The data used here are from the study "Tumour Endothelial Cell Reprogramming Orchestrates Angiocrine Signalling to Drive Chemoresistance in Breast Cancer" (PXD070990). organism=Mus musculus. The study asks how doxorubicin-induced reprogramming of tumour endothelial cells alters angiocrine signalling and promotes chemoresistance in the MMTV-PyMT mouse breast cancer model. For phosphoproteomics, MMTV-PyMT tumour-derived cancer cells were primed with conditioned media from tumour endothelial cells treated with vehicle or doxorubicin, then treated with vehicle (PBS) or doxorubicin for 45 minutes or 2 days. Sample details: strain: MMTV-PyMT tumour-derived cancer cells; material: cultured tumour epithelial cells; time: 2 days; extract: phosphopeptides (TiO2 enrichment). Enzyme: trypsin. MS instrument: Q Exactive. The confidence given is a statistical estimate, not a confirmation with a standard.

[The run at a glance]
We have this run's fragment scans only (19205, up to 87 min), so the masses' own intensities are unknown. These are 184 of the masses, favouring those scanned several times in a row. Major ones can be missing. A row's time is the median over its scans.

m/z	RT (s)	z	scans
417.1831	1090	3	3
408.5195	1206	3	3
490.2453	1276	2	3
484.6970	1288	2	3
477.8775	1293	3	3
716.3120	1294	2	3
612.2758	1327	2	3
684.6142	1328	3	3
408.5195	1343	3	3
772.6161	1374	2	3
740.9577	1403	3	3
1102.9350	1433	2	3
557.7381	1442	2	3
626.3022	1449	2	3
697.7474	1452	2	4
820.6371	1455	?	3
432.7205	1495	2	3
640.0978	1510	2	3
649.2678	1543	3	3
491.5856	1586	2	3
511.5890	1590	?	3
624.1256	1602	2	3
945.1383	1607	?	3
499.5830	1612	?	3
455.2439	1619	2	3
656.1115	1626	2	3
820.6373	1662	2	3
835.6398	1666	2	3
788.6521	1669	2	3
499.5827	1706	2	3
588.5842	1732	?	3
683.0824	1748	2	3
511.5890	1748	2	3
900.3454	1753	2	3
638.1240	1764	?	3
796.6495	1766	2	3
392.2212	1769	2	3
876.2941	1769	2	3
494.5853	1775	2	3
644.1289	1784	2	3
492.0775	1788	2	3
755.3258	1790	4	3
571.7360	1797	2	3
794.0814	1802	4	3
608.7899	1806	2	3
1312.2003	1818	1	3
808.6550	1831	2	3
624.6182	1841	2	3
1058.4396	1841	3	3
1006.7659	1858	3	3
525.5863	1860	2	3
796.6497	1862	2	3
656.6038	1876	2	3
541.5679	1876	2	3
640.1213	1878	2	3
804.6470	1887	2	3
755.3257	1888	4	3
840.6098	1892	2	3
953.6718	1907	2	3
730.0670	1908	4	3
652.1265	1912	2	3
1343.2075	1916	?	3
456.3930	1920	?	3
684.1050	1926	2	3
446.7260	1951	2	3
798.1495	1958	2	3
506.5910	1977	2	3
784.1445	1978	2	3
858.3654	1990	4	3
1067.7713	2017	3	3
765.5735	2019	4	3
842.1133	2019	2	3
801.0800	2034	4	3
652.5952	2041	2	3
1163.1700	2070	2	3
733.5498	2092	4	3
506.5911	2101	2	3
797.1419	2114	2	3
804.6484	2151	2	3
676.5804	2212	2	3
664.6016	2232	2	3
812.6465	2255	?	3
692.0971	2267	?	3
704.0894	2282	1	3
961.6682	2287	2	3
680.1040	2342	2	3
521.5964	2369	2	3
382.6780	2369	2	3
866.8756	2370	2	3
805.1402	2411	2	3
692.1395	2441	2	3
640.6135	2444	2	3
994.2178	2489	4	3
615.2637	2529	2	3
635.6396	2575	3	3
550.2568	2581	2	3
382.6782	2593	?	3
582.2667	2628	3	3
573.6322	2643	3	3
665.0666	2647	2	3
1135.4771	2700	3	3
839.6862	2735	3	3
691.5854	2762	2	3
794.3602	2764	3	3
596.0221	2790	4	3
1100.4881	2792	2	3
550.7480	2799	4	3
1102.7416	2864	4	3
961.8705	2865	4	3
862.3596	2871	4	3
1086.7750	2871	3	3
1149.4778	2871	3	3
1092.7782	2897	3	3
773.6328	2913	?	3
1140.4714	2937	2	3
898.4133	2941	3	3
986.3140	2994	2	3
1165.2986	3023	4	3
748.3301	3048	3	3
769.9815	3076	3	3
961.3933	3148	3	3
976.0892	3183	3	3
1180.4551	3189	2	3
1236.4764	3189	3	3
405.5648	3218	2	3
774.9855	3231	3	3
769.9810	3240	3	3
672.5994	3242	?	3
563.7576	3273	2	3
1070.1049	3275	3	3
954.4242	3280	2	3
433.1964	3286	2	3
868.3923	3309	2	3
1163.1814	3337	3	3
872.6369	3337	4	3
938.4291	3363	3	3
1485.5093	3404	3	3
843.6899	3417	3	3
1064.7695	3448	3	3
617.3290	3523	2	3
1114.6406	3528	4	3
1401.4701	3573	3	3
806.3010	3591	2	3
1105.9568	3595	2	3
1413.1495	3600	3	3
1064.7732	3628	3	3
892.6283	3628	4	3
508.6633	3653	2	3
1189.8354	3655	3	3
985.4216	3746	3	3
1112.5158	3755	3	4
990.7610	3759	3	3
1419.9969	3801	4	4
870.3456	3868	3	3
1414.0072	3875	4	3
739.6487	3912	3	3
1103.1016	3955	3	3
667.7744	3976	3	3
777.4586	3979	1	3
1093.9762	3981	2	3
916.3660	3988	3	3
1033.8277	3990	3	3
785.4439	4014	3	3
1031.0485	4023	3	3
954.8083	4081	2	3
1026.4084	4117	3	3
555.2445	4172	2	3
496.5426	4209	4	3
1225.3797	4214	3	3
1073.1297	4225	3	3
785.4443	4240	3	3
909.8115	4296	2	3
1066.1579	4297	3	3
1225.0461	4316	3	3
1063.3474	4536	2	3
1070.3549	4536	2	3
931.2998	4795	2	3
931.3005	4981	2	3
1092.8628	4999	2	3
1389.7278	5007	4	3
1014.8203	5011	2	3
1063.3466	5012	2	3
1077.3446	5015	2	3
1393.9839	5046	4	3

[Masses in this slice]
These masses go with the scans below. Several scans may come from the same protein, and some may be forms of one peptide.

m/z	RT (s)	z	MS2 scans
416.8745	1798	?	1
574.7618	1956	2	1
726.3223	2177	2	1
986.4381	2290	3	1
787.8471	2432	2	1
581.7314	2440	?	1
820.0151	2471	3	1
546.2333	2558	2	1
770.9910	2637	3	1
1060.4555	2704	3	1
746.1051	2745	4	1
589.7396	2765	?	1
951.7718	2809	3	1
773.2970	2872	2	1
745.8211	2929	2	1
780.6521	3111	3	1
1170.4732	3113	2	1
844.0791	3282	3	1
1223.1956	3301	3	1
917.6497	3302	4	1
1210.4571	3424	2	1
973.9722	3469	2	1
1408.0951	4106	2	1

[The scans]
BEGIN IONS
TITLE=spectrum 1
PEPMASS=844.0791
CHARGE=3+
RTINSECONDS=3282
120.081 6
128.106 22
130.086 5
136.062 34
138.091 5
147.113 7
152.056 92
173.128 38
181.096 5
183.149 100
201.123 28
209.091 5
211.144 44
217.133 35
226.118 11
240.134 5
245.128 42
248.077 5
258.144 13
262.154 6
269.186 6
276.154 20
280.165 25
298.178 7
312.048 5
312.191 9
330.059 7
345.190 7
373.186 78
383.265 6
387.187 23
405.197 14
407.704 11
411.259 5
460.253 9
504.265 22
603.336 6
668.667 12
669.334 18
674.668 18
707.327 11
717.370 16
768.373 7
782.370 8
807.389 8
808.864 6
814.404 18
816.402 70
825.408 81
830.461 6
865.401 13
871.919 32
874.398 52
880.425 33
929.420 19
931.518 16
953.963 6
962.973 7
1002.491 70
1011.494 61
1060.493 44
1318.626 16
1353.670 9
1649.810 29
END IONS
Interpretation: VTPLPFQPQASS[Phospho]HETLNVVEEK 50%; or VTPLPFQPQAS[Phospho]SHETLNVVEEK 40%
Positional isomers that this scan does not fully resolve.
Labelled peaks (best match):
imm(F) 120.081
y1-NH3 130.086
y1 147.113
a2 173.128
b2 201.123
y2-H2O 258.144
y2 276.154
b3-H2O 280.165
b3 298.178
internal TPL 312.191
internal PFQ 373.186
a4 383.265
y3-H2O 387.187
y3 405.197
b4 411.259
y4 504.265
y5 603.336
internal PFQPQA 669.334
y6 717.370
y15-H3PO4++ 825.408
y7 830.461
y15++ 874.398
y16-H2O++ 929.420
y17-H3PO4++ 962.973
y18-H3PO4++ 1011.494
y18++ 1060.493
y12-H3PO4 1353.670
y15-H3PO4 1649.810

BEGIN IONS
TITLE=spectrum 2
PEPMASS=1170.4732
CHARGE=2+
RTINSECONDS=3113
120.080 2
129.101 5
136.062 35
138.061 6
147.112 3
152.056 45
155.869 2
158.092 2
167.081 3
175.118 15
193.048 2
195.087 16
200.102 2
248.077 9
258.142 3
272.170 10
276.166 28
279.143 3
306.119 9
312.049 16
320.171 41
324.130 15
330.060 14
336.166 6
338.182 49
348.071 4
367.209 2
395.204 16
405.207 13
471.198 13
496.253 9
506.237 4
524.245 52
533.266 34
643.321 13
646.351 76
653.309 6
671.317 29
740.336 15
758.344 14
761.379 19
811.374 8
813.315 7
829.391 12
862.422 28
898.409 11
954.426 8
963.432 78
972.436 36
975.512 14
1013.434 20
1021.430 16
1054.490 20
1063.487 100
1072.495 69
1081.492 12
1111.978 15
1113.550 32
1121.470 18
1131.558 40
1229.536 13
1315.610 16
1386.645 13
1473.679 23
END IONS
Interpretation: SLHGEFSAS[Phospho]DSS[Phospho]LTDIQETR 85%; or SLHGEFSAS[Phospho]DS[Phospho]SLTDIQETR 15%
Positional isomers that this scan does not fully resolve.
Labelled peaks (best match):
imm(F) 120.080
y1-NH3 158.092
y1 175.118
internal HG 195.087
y2 276.166
internal HGE-H2O 306.119
b3-H2O 320.171
internal HGE 324.130
b3 338.182
a4 367.209
b4 395.204
y3 405.207
internal HGEF 471.198
a5 496.253
b5-H2O 506.237
b5 524.245
y4 533.266
a6 643.321
y5 646.351
b6-H2O 653.309
b6 671.317
b7-H2O 740.336
b7 758.344
y6 761.379
b8-H2O 811.374
b8 829.391
y7 862.422
b9-H3PO4 898.409
y8 975.512
b10-H3PO4 1013.434
y18-H3PO4++ 1021.430
prec-H3PO4++ 1121.470
y10-H3PO4 1131.558
y10 1229.536

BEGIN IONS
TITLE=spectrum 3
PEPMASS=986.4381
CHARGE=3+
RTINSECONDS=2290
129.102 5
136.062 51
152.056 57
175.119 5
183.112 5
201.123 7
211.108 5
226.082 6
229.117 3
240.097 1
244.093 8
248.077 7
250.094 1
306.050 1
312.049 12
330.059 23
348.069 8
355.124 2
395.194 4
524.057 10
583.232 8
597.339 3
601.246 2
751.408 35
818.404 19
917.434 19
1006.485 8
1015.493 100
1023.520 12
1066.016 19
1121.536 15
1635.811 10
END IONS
Interpretation: EVENEQTPVS[Phospho]EPEEEKGSQPGPPVER 90%
Labelled peaks:
y1 175.119
a2 201.123
b2-H2O 211.108
internal EN-H2O 226.082
b2 229.117
internal EN 244.093
b5-H2O 583.232
y5 597.339
b5 601.246
y7 751.408
y15++ 818.404
y17-H3PO4++ 917.434
y10-NH3 1006.485
y19-H3PO4++ 1015.493
y10 1023.520
y20-H3PO4++ 1066.016
y15 1635.811

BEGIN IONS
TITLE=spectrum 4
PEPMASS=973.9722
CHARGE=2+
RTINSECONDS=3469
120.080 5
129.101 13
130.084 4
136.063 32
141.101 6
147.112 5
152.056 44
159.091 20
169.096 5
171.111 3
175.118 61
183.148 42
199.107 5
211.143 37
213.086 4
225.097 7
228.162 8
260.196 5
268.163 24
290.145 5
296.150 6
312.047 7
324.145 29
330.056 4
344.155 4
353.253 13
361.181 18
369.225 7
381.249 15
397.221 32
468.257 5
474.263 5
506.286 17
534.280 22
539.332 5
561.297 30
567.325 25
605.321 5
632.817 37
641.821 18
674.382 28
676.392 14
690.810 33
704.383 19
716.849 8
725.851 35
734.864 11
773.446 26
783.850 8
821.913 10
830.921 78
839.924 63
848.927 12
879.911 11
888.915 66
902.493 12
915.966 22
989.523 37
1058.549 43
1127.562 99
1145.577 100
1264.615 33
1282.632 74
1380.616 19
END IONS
Interpretation: VAPLWHSS[Phospho]SEVLSLADR 90%
Labelled peaks:
internal AP-CO 141.101
imm(W) 159.091
internal AP 169.096
b2 171.111
y1 175.118
internal PL-CO 183.148
internal PL 211.143
internal HS 225.097
b3 268.163
y2 290.145
internal WH-CO 296.150
internal WH 324.145
y3-NH3 344.155
a4 353.253
y3 361.181
b4 381.249
internal PLW 397.221
internal APLW 468.257
y4 474.263
internal PLWH 534.280
a5 539.332
y5 561.297
b5 567.325
y12-H3PO4++ 641.821
y6 674.382
a6 676.392
y12++ 690.810
b6 704.383
y13-H3PO4++ 734.864
y7 773.446
y13++ 783.850
y15-H3PO4++ 839.924
y15-H2O++ 879.911
y15++ 888.915
y8 902.493
y9 989.523
y10-H3PO4 1058.549
y11-H3PO4 1145.577
y12-H3PO4 1282.632
y12 1380.616

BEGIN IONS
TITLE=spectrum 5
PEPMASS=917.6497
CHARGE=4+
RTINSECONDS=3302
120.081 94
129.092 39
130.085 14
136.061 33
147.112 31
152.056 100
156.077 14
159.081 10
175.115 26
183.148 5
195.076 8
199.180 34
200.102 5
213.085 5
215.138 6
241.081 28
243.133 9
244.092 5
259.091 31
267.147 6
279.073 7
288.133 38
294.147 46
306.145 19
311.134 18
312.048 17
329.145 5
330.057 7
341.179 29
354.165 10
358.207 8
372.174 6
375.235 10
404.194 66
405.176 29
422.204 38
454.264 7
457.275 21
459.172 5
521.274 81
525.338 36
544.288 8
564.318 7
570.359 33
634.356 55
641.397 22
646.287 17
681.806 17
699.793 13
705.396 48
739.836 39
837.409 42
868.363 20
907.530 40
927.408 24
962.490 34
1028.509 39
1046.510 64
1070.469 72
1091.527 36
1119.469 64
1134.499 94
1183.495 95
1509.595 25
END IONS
Interpretation: ASFFAAS[Phospho]DENHRPLS[Phospho]AASNSDQLEEQALVQM[Oxidation]K 30%; or ASFFAAS[Phospho]DENHRPLSAAS[Phospho]NSDQLEEQALVQM[Oxidation]K 25%; or ASFFAASDENHRPLS[Phospho]AAS[Phospho]NSDQLEEQALVQM[Oxidation]K 10%; or ASFFAAS[Phospho]DENHRPLSAASNS[Phospho]DQLEEQALVQM[Oxidation]K 10%
Positional isomers that this scan does not fully resolve.
Labelled peaks (best match):
imm(F) 120.081
y1-NH3 130.085
y1 147.112
internal QA 200.102
internal LE-CO 215.138
internal EE-H2O 241.081
internal LE 243.133
internal EN 244.092
internal EE 259.091
b3-H2O 288.133
y2 294.147
b3 306.145
internal EQA-H2O 311.134
internal EQA 329.145
internal LEE-H2O 354.165
y3-CH4SO 358.207
internal LEE 372.174
y3-H2O 404.194
y3-NH3 405.176
y3 422.204
y4-CH4SO 457.275
y4 521.274
y5-CH4SO 570.359
y5 634.356
y6-CH4SO 641.397
y6 705.396
y8 962.490
y19-H2O++ 1070.469
y9 1091.527
b21-H3PO4++ 1119.469
b22-H3PO4++ 1183.495

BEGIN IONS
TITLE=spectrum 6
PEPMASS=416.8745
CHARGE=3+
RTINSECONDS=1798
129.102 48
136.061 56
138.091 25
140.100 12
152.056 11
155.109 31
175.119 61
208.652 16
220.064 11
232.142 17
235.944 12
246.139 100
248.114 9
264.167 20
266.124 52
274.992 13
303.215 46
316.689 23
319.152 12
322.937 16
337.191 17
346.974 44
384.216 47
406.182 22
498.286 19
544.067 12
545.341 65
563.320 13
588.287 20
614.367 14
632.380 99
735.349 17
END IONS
Interpretation: HQAS[Phospho]ISELKR 98%
Labelled peaks:
y1 175.119
y3++ 208.652
b2-H2O 248.114
y4-H2O++ 264.167
b2 266.124
y2 303.215
y5++ 316.689
b3-H2O 319.152
prec-H3PO4+++ 384.216
b4-H3PO4 406.182
y4 545.341
y5-H2O 614.367
y5 632.380
b7-H3PO4 735.349

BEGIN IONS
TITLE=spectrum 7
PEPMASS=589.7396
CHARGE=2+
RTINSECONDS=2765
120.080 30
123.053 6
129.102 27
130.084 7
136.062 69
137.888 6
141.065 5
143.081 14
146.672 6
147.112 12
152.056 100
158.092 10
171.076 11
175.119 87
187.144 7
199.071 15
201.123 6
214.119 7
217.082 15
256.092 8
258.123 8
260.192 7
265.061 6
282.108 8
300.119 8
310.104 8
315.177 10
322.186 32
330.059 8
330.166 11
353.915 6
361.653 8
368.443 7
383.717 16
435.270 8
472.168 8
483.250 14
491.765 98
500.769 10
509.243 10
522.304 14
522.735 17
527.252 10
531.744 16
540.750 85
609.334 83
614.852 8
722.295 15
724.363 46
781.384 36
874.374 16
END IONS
Interpretation: S[Phospho]ETGDSSIFR 50%; or SET[Phospho]GDSSIFR 45%
Positional isomers that this scan does not fully resolve.
Labelled peaks (best match):
imm(F) 120.080
y1-NH3 158.092
y1 175.119
b2-H3PO4 199.071
internal SI 201.123
b3-H3PO4 300.119
y2 322.186
y3 435.270
b5-H3PO4 472.168
y4 522.304
prec-H3PO4++ 540.750
y5 609.334
y6 724.363
y7 781.384

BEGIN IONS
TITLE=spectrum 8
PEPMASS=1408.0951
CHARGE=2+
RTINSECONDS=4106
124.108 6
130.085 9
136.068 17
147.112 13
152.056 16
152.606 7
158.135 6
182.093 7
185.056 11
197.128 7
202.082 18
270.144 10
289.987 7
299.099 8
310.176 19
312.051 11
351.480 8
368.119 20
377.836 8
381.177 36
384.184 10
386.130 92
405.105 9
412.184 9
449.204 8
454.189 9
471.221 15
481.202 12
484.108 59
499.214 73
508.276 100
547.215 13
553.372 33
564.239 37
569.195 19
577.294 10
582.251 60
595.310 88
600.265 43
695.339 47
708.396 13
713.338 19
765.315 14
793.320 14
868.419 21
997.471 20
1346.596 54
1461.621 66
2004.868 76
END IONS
Interpretation: SNS[Phospho]DITISELDVDSFDEC[Carbamidomethyl]ISPTYK 90%; or S[Phospho]NSDITISELDVDSFDEC[Carbamidomethyl]ISPTYK 5%
Positional isomers that this scan does not fully resolve.
Labelled peaks (best match):
y1-NH3 130.085
y1 147.112
b2-NH3 185.056
b2 202.082
y2 310.176
b4-H3PO4 386.130
internal DEC[Carbamidomethyl] 405.105
internal VDSF 449.204
b4 484.108
b5-H3PO4 499.214
y4 508.276
y5-H2O 577.294
y5 595.310
b6-H3PO4 600.265
y6 708.396
b7-H2O 793.320
y7 868.419
y8 997.471
y11 1346.596
y12 1461.621
y17 2004.868

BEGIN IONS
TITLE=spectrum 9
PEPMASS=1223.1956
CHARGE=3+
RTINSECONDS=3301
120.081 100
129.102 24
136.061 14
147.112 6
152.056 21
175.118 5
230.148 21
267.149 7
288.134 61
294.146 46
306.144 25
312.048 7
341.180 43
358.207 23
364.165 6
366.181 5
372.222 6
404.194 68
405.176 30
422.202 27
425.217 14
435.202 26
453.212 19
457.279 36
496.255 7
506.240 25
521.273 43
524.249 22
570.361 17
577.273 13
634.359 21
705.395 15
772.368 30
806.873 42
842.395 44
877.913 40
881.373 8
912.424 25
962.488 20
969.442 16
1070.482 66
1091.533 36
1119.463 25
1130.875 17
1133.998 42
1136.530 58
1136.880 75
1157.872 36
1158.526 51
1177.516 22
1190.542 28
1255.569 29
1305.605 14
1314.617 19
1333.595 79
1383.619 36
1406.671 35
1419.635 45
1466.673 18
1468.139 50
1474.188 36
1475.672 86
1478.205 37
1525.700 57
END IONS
Interpretation: ASFFAASDENHRPLS[Phospho]AASNS[Phospho]DQLEEQALVQM[Oxidation]K 65%; or ASFFAASDENHRPLS[Phospho]AAS[Phospho]NSDQLEEQALVQM[Oxidation]K 25%
Positional isomers that this scan does not fully resolve.
Labelled peaks (best match):
imm(F) 120.081
y1-H2O 129.102
y1 147.112
y2-CH4SO 230.148
b3-H2O 288.134
y2 294.146
b3 306.144
y3-CH4SO 358.207
internal FFA 366.181
y3-H2O 404.194
y3-NH3 405.176
y3 422.202
a4 425.217
b4-H2O 435.202
b4 453.212
y4-CH4SO 457.279
a5 496.255
b5-H2O 506.240
y4 521.273
b5 524.249
y5-CH4SO 570.361
b6-H2O 577.273
y5 634.359
y6 705.395
b14++ 772.368
b15-H3PO4++ 806.873
b16-H3PO4++ 842.395
b17-H3PO4++ 877.913
y8 962.488
y19-H3PO4++ 1070.482
y9 1091.533
y19++ 1119.463
prec-H3PO4+++ 1190.542
b12 1333.595
b14-H2O 1525.700

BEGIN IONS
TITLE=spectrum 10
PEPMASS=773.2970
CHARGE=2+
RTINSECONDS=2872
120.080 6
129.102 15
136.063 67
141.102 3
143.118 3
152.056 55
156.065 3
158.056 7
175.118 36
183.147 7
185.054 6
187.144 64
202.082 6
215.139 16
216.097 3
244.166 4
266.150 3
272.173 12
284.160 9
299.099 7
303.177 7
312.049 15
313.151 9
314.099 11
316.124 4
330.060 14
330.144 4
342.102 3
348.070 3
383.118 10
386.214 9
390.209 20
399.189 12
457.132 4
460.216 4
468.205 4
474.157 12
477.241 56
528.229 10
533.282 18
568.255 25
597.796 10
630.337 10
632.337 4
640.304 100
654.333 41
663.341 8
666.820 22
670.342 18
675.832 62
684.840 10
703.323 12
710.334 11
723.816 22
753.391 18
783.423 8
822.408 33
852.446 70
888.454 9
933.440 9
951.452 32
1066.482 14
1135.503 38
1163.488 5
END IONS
Interpretation: TLS[Phospho]DES[Phospho]IYSSQR 95%
Labelled peaks:
y1 175.118
a2 187.144
b2 215.139
b3-H3PO4 284.160
y2 303.177
y3 390.209
b4-H3PO4 399.189
y4-NH3 460.216
y4 477.241
b5-H3PO4 528.229
y5 640.304
y6 753.391
y7-H3PO4 822.408
y8-H3PO4 951.452
y9-H3PO4 1066.482

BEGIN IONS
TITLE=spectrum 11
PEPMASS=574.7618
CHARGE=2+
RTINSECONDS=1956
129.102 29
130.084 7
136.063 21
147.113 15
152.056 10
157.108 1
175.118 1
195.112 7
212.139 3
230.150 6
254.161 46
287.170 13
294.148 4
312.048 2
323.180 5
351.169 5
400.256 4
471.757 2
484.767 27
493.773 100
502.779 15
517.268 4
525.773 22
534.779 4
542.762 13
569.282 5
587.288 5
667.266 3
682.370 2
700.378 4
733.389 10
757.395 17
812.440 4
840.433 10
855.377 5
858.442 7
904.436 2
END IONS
Interpretation: RPS[Phospho]YTLGM[Oxidation]K 90%; or RPSYT[Phospho]LGM[Oxidation]K 10%
Positional isomers that this scan does not fully resolve.
Labelled peaks (best match):
y1-H2O 129.102
y1-NH3 130.084
y1 147.113
y2-CH4SO 230.150
b2 254.161
y3-CH4SO 287.170
y2 294.148
b3-H3PO4 323.180
y3 351.169
y4-CH4SO 400.256
prec-H3PO4++ 525.773
prec-CH4SO++ 542.762
b5-H3PO4 587.288
b5-H2O 667.266
b6-H3PO4 700.378
b7-H3PO4 757.395
b7 855.377
b8-H3PO4 904.436

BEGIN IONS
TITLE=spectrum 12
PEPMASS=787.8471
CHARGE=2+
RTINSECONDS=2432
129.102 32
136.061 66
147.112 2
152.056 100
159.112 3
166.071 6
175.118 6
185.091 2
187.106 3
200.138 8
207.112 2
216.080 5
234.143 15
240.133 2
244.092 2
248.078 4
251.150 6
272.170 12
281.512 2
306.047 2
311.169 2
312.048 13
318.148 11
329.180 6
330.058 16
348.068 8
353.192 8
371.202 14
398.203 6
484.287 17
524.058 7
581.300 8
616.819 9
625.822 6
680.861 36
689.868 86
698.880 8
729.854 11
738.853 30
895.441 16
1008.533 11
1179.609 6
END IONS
Interpretation: KAES[Phospho]S[Phospho]LSLDIHSK 45%; or KAES[Phospho]SLS[Phospho]LDIHSK 45%; or KAESS[Phospho]LS[Phospho]LDIHSK 10%
Positional isomers that this scan does not fully resolve.
Labelled peaks (best match):
y1-H2O 129.102
y1 147.112
b2 200.138
y2 234.143
b3-H2O 311.169
b3 329.180
y3-H2O 353.192
y3 371.202
b4-H3PO4 398.203
y4 484.287
y5-H2O 581.300
prec-H3PO4++ 738.853

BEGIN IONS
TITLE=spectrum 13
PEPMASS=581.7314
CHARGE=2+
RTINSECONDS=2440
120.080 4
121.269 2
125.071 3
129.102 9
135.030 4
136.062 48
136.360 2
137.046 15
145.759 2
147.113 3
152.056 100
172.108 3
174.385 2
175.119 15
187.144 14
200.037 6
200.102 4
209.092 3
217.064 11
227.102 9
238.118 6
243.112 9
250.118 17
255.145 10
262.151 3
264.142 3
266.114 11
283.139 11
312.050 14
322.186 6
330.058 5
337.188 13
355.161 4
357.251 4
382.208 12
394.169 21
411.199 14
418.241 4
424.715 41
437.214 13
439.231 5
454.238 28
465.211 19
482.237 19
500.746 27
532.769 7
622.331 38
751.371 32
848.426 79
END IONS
Interpretation: S[Phospho]M[Oxidation]PEGFGVSR 99%
Labelled peaks:
imm(F) 120.080
y1 175.119
b2-H3PO4 217.064
y2 262.151
y4 418.241
y8++ 424.715
y6 622.331
y7 751.371
y8 848.426

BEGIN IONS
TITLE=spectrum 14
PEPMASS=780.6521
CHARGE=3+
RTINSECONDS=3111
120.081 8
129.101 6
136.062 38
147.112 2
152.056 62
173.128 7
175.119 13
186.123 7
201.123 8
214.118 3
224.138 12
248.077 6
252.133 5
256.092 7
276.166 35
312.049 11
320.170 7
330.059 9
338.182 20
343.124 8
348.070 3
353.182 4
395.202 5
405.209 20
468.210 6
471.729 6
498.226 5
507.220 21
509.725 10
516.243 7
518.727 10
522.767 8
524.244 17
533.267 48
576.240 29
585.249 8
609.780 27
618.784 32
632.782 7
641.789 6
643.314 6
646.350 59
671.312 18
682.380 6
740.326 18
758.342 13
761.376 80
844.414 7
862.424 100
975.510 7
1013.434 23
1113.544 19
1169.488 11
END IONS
The same neutral mass as scan 2, in a different charge state and at about the same time. The peaks in common include that scan's y1, y2, y3, y4, y5, y6, y7 and y8.
Interpretation: SLHGEFSAS[Phospho]DSS[Phospho]LTDIQETR 50%; or SLHGEFSAS[Phospho]DS[Phospho]SLTDIQETR 30%; or SLHGEFSASDS[Phospho]S[Phospho]LTDIQETR 10%
Positional isomers that this scan does not fully resolve.
Labelled peaks (best match):
imm(F) 120.081
a2 173.128
y1 175.119
b2 201.123
y2 276.166
b3-H2O 320.170
b3 338.182
b4 395.202
y3 405.209
b10-H3PO4++ 507.220
y4-NH3 516.243
y9-H3PO4++ 522.767
b5 524.244
y4 533.267
a6 643.314
y5 646.350
b6 671.312
b7 758.342
y6 761.376
y7-H2O 844.414
y7 862.424
y8 975.510
b10-H3PO4 1013.434

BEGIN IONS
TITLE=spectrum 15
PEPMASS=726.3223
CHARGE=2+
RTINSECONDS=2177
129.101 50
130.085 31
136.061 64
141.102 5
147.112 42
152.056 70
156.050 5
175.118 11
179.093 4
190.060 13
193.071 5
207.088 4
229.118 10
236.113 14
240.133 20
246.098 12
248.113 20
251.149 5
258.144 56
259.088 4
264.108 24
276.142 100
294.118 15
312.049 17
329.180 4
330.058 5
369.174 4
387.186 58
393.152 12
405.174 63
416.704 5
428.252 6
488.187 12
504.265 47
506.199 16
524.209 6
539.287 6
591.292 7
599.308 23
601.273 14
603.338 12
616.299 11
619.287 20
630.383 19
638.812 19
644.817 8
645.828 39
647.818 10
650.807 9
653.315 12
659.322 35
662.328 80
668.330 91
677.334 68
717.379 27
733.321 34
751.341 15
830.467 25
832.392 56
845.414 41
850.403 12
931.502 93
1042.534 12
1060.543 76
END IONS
Interpretation: S[Phospho]SHETLNVVEEK 80%; or SS[Phospho]HETLNVVEEK 20%
Positional isomers that this scan does not fully resolve.
Labelled peaks (best match):
y1-H2O 129.101
y1-NH3 130.085
y1 147.112
y2-H2O 258.144
b3-H3PO4 294.118
internal TLN 329.180
y3-H2O 387.186
internal TLNV 428.252
y4 504.265
b5-H3PO4 524.209
y10++ 599.308
y5 603.338
prec-H3PO4++ 677.334
y6 717.379
b7-H3PO4 751.341
y7 830.467
b8-H3PO4 850.403
y8 931.502
y9-H2O 1042.534
y9 1060.543

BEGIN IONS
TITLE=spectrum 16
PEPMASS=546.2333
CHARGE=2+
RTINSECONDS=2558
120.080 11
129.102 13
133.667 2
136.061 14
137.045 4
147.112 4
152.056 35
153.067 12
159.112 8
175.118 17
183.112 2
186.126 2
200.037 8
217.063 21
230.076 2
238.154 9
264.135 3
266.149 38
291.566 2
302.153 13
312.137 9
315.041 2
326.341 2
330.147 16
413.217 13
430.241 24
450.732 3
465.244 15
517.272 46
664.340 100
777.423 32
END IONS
Interpretation: S[Phospho]M[Oxidation]IFSPASR 99%
Labelled peaks:
imm(F) 120.080
y1 175.118
b2-H3PO4 217.063
b2 315.041
b3-H3PO4 330.147
y4-NH3 413.217
y4 430.241
y5 517.272
y6 664.340
y7 777.423

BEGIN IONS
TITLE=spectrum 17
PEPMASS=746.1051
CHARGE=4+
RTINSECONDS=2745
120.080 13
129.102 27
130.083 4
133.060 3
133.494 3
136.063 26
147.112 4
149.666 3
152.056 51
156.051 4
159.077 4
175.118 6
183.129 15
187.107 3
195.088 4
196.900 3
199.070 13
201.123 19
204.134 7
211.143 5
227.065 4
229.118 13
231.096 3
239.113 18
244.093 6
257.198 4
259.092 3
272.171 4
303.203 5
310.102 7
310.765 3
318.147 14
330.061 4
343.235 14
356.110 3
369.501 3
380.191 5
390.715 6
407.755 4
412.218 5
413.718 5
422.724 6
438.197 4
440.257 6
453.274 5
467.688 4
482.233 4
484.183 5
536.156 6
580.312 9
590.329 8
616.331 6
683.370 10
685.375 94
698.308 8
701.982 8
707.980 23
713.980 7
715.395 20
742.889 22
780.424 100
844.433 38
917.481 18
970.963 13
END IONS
Interpretation: KKTEEVEVES[Phospho]EEDPILEHPPENPVK 99%
Labelled peaks:
b2++ 129.102
y1 147.112
internal EV-CO 201.123
internal PI 211.143
internal EV 229.118
internal TE 231.096
internal EN 244.093
b2 257.198
internal EE 259.092
y3 343.235
internal LEH 380.191
y7++ 390.715
b7-H2O++ 413.718
b7++ 422.724
internal PPEN 438.197
y10++ 580.312
internal PILEH 590.329
b5 616.331
y6 683.370
y12++ 685.375
b6 715.395
y13++ 742.889
y7 780.424
b7 844.433
y8 917.481
y17-H3PO4++ 970.963

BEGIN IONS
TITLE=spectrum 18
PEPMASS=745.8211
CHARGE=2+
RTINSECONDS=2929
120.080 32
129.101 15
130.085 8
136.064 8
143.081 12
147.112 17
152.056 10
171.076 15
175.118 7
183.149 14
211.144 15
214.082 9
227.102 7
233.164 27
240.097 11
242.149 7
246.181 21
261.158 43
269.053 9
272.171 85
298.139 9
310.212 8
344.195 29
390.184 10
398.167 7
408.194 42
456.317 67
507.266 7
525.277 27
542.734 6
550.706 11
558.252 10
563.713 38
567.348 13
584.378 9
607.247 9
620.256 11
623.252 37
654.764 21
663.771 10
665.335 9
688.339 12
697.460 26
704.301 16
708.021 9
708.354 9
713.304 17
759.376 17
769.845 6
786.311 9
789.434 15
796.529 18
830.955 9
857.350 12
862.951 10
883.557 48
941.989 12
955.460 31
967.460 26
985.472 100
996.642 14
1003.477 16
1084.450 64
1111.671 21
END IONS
Interpretation: FLM[Oxidation]PEAYPSS[Phospho]PR 90%; or FLM[Oxidation]PEAYPS[Phospho]SPR 5%
Positional isomers that this scan does not fully resolve.
Labelled peaks (best match):
imm(F) 120.080
y1 175.118
a2 233.164
b2 261.158
y2 272.171
internal PEA 298.139
b3-CH4SO 344.195
b3-H2O 390.184
b3 408.194
y5-H3PO4 525.277
internal PEAYP 558.252
y5 623.252
y11-NH3++ 663.771
y6-H3PO4 688.339
y7-H3PO4 759.376
y6 786.311
y7 857.350
y9-H3PO4 985.472

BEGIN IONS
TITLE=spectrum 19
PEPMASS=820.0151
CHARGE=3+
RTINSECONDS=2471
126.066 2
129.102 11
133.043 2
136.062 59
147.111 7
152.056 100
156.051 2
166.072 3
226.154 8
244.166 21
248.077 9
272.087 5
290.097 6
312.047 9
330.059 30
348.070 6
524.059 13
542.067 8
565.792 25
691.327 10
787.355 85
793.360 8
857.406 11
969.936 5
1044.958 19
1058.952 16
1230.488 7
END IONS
Interpretation: SSDLEDNRS[Phospho]EDSVRPWTC[Carbamidomethyl]PK 85%
Labelled peaks:
y1-H2O 129.102
imm(C(cam)) 133.043
y1 147.111
y2-H2O 226.154
y2 244.166
b3-H2O 272.087
b3 290.097
y9++ 565.792
y5 691.327
prec-H3PO4+++ 787.355
y14-H3PO4++ 857.406
b18-H3PO4++ 1058.952
b11-H3PO4 1230.488

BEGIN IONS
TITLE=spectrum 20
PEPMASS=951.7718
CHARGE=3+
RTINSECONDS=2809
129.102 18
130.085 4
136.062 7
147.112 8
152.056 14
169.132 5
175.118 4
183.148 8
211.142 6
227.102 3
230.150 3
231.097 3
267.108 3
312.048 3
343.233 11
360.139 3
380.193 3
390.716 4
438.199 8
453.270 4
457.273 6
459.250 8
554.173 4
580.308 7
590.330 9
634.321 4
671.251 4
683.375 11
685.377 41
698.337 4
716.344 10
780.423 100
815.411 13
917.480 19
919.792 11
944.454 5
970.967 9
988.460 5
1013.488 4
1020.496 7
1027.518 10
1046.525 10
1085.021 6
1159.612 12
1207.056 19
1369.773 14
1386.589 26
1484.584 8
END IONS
Relative to scan 17, the neutral mass is about 128.10 Da lighter. Shared peaks include scan 17's y1, y3, y6, y7, y7++, y8, y10++ and y12++. Moved by the same mass: that scan's b7 to 716.344 (b6 here).
Interpretation: KTEEVEVES[Phospho]EEDPILEHPPENPVK 99%
Labelled peaks:
y1-H2O 129.102
y1-NH3 130.085
y1 147.112
internal PI-CO 183.148
internal PI 211.142
internal PE 227.102
b2 230.150
internal TE 231.097
internal EH 267.108
y3 343.233
internal TEE 360.139
internal LEH 380.193
y7++ 390.716
internal PPEN 438.199
internal PILE 453.270
y4 457.273
y8++ 459.250
y10++ 580.308
internal PILEH 590.330
internal PPENPV 634.321
y6 683.375
y12++ 685.377
b6-H2O 698.337
b6 716.344
y7 780.423
b7 815.411
y8 917.480
b8 944.454
y17-H3PO4++ 970.967
b17-H3PO4++ 988.460
b9-H3PO4 1013.488
y18-H3PO4++ 1020.496
y9 1046.525
y19-H3PO4++ 1085.021
y10 1159.612
b21-H3PO4++ 1207.056
b12-H3PO4 1386.589
b12 1484.584

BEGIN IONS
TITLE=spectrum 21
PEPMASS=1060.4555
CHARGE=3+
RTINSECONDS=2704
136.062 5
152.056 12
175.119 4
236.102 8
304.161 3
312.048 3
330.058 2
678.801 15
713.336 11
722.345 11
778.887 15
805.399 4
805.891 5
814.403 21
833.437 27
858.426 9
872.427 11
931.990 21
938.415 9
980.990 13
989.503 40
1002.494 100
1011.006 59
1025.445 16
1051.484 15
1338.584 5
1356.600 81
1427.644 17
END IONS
Interpretation: S[Phospho]S[Phospho]PKEELHPTASSQLAPSFSSSSSSSSGPR 20%; or SS[Phospho]PKEELHPTASS[Phospho]QLAPSFSSSSSSSSGPR 10%; or SS[Phospho]PKEELHPTAS[Phospho]SQLAPSFSSSSSSSSGPR 10%; or S[Phospho]SPKEELHPTASS[Phospho]QLAPSFSSSSSSSSGPR 5%
Positional isomers that this scan does not fully resolve.
Labelled peaks (best match):
y1 175.119
y14++ 678.801
y10 938.415
y11 1025.445
y14-H2O 1338.584
y14 1356.600
y15 1427.644

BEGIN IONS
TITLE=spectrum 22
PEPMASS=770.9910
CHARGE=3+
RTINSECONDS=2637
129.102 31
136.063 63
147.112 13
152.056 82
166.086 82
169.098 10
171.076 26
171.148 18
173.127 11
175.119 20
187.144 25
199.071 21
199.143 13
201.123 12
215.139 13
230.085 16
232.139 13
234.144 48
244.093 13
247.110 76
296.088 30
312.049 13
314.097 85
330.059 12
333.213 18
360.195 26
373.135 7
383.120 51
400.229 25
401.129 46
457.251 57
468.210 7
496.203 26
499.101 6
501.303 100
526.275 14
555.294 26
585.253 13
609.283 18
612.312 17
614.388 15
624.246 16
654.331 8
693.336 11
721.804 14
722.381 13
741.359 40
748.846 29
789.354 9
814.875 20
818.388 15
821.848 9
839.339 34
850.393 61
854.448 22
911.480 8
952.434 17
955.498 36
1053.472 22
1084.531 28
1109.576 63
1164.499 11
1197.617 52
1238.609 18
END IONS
Interpretation: S[Phospho]EDSLADQM[Oxidation]EPTC[Carbamidomethyl]HLPAVSK 98%
Labelled peaks:
y1-H2O 129.102
y1 147.112
b2-H3PO4 199.071
y2 234.144
b3-H3PO4 314.097
y3 333.213
b4-H3PO4 401.129
y5 501.303
y10++ 555.294
b6-H3PO4 585.253
internal PTC[Carbamidomethyl]HL 609.283
y6 614.388
y12++ 693.336
y13-NH3++ 748.846
y14++ 814.875
y15-CH4SO++ 818.388
y15++ 850.393
y8 911.480
y10 1109.576
y11 1238.609

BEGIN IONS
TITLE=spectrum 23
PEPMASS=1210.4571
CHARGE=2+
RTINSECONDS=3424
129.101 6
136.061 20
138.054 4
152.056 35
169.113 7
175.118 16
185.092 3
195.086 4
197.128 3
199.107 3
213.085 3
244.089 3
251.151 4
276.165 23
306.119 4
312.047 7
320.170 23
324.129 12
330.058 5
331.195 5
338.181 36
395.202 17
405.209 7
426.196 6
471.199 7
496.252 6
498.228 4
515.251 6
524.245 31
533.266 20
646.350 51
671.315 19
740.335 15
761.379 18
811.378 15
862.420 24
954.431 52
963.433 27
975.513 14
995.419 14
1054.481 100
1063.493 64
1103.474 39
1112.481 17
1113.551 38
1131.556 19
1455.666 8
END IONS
Compared with scan 2, this peptide measures about 79.97 Da heavier. Recurring here: that scan's y1, y2, y3, y4, y5, y6, y7 and y8.
Interpretation: SLHGEFS[Phospho]AS[Phospho]DSS[Phospho]LTDIQETR 65%; or SLHGEFS[Phospho]AS[Phospho]DS[Phospho]SLTDIQETR 35%
Positional isomers that this scan does not fully resolve.
Labelled peaks (best match):
y1 175.118
internal HG 195.086
internal LH 251.151
y2 276.165
internal HGE-H2O 306.119
b3-H2O 320.170
internal HGE 324.129
b3 338.181
b4 395.202
y3 405.209
internal HGEF 471.199
a5 496.252
y4-H2O 515.251
b5 524.245
y4 533.266
y5 646.350
b6 671.315
b7-H3PO4 740.335
y6 761.379
b8-H3PO4 811.378
y7 862.420
y8 975.513
y10-H3PO4 1131.556

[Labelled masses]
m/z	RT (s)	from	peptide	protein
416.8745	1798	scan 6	HQAS[Phospho]ISELKR	Epb41l2
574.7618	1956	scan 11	RPS[Phospho]YTLGM[Oxidation]K (site uncertain)	Sipa1l1
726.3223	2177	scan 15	S[Phospho]SHETLNVVEEK (site uncertain)	Epb41l2
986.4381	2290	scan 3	EVENEQTPVS[Phospho]EPEEEKGSQPGPPVER	Epb41l2
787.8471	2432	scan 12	KAES[Phospho]S[Phospho]LSLDIHSK (site uncertain)	Sipa1l1
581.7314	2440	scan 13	S[Phospho]M[Oxidation]PEGFGVSR	Sipa1l1
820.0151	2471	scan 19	SSDLEDNRS[Phospho]EDSVRPWTC[Carbamidomethyl]PK	Sipa1l1
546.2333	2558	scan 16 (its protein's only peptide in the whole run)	S[Phospho]M[Oxidation]IFSPASR	Stim2 (rests on one peptide)
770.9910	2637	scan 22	S[Phospho]EDSLADQM[Oxidation]EPTC[Carbamidomethyl]HLPAVSK	Sipa1l1
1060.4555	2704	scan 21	S[Phospho]S[Phospho]PKEELHPTASSQLAPSFSSSSSSSSGPR (only a guess)	Sipa1l1, if the peptide is right
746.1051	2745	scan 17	KKTEEVEVES[Phospho]EEDPILEHPPENPVK	Impact
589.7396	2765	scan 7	S[Phospho]ETGDSSIFR (site uncertain)	Sipa1l1
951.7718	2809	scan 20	KTEEVEVES[Phospho]EEDPILEHPPENPVK	Impact
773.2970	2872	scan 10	TLS[Phospho]DES[Phospho]IYSSQR	Sipa1l1
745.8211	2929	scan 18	FLM[Oxidation]PEAYPSS[Phospho]PR (site uncertain)	Sipa1l1
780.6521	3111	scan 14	SLHGEFSAS[Phospho]DSS[Phospho]LTDIQETR (site uncertain)	Sipa1l1
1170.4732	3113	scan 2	SLHGEFSAS[Phospho]DSS[Phospho]LTDIQETR (site uncertain)	Sipa1l1
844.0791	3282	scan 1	VTPLPFQPQASS[Phospho]HETLNVVEEK (site uncertain)	Epb41l2
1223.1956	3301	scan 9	ASFFAASDENHRPLS[Phospho]AASNS[Phospho]DQLEEQALVQM[Oxidation]K (site uncertain)	Sipa1l1
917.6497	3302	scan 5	ASFFAAS[Phospho]DENHRPLS[Phospho]AASNSDQLEEQALVQM[Oxidation]K (only a guess)	Sipa1l1, if the peptide is right
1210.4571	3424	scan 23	SLHGEFS[Phospho]AS[Phospho]DSS[Phospho]LTDIQETR (site uncertain)	Sipa1l1
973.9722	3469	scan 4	VAPLWHSS[Phospho]SEVLSLADR	Sipa1l1
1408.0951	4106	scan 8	SNS[Phospho]DITISELDVDSFDEC[Carbamidomethyl]ISPTYK (site uncertain)	Sipa1l1

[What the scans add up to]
- Scans 1, 3, 6 and 15: 4 peptides of Band 4.1-like protein 2 (Epb41l2, O70318). These scans cover residues 29-54, 627-636 and 655-676 of its 988 residues.
- Scans 2, 4, 7, 8, 9, 10, 11, 12, 13, 14, 18, 19, 22 and 23: 12 peptides of Signal-induced proliferation-associated 1-like protein 1 (Sipa1l1, Q8C0T5). These scans cover residues 153-164, 174-197, 288-297, 310-329, 1170-1179, 1207-1226, 1338-1354, 1366-1378, 1562-1573, 1609-1637 and 1673-1704 of its 1782 residues. Scans 5 and 21 may belong here too.
- Scans 17 and 20: 2 peptides of Protein IMPACT (Impact, O55091). These scans cover residues 128-152 of its 318 residues.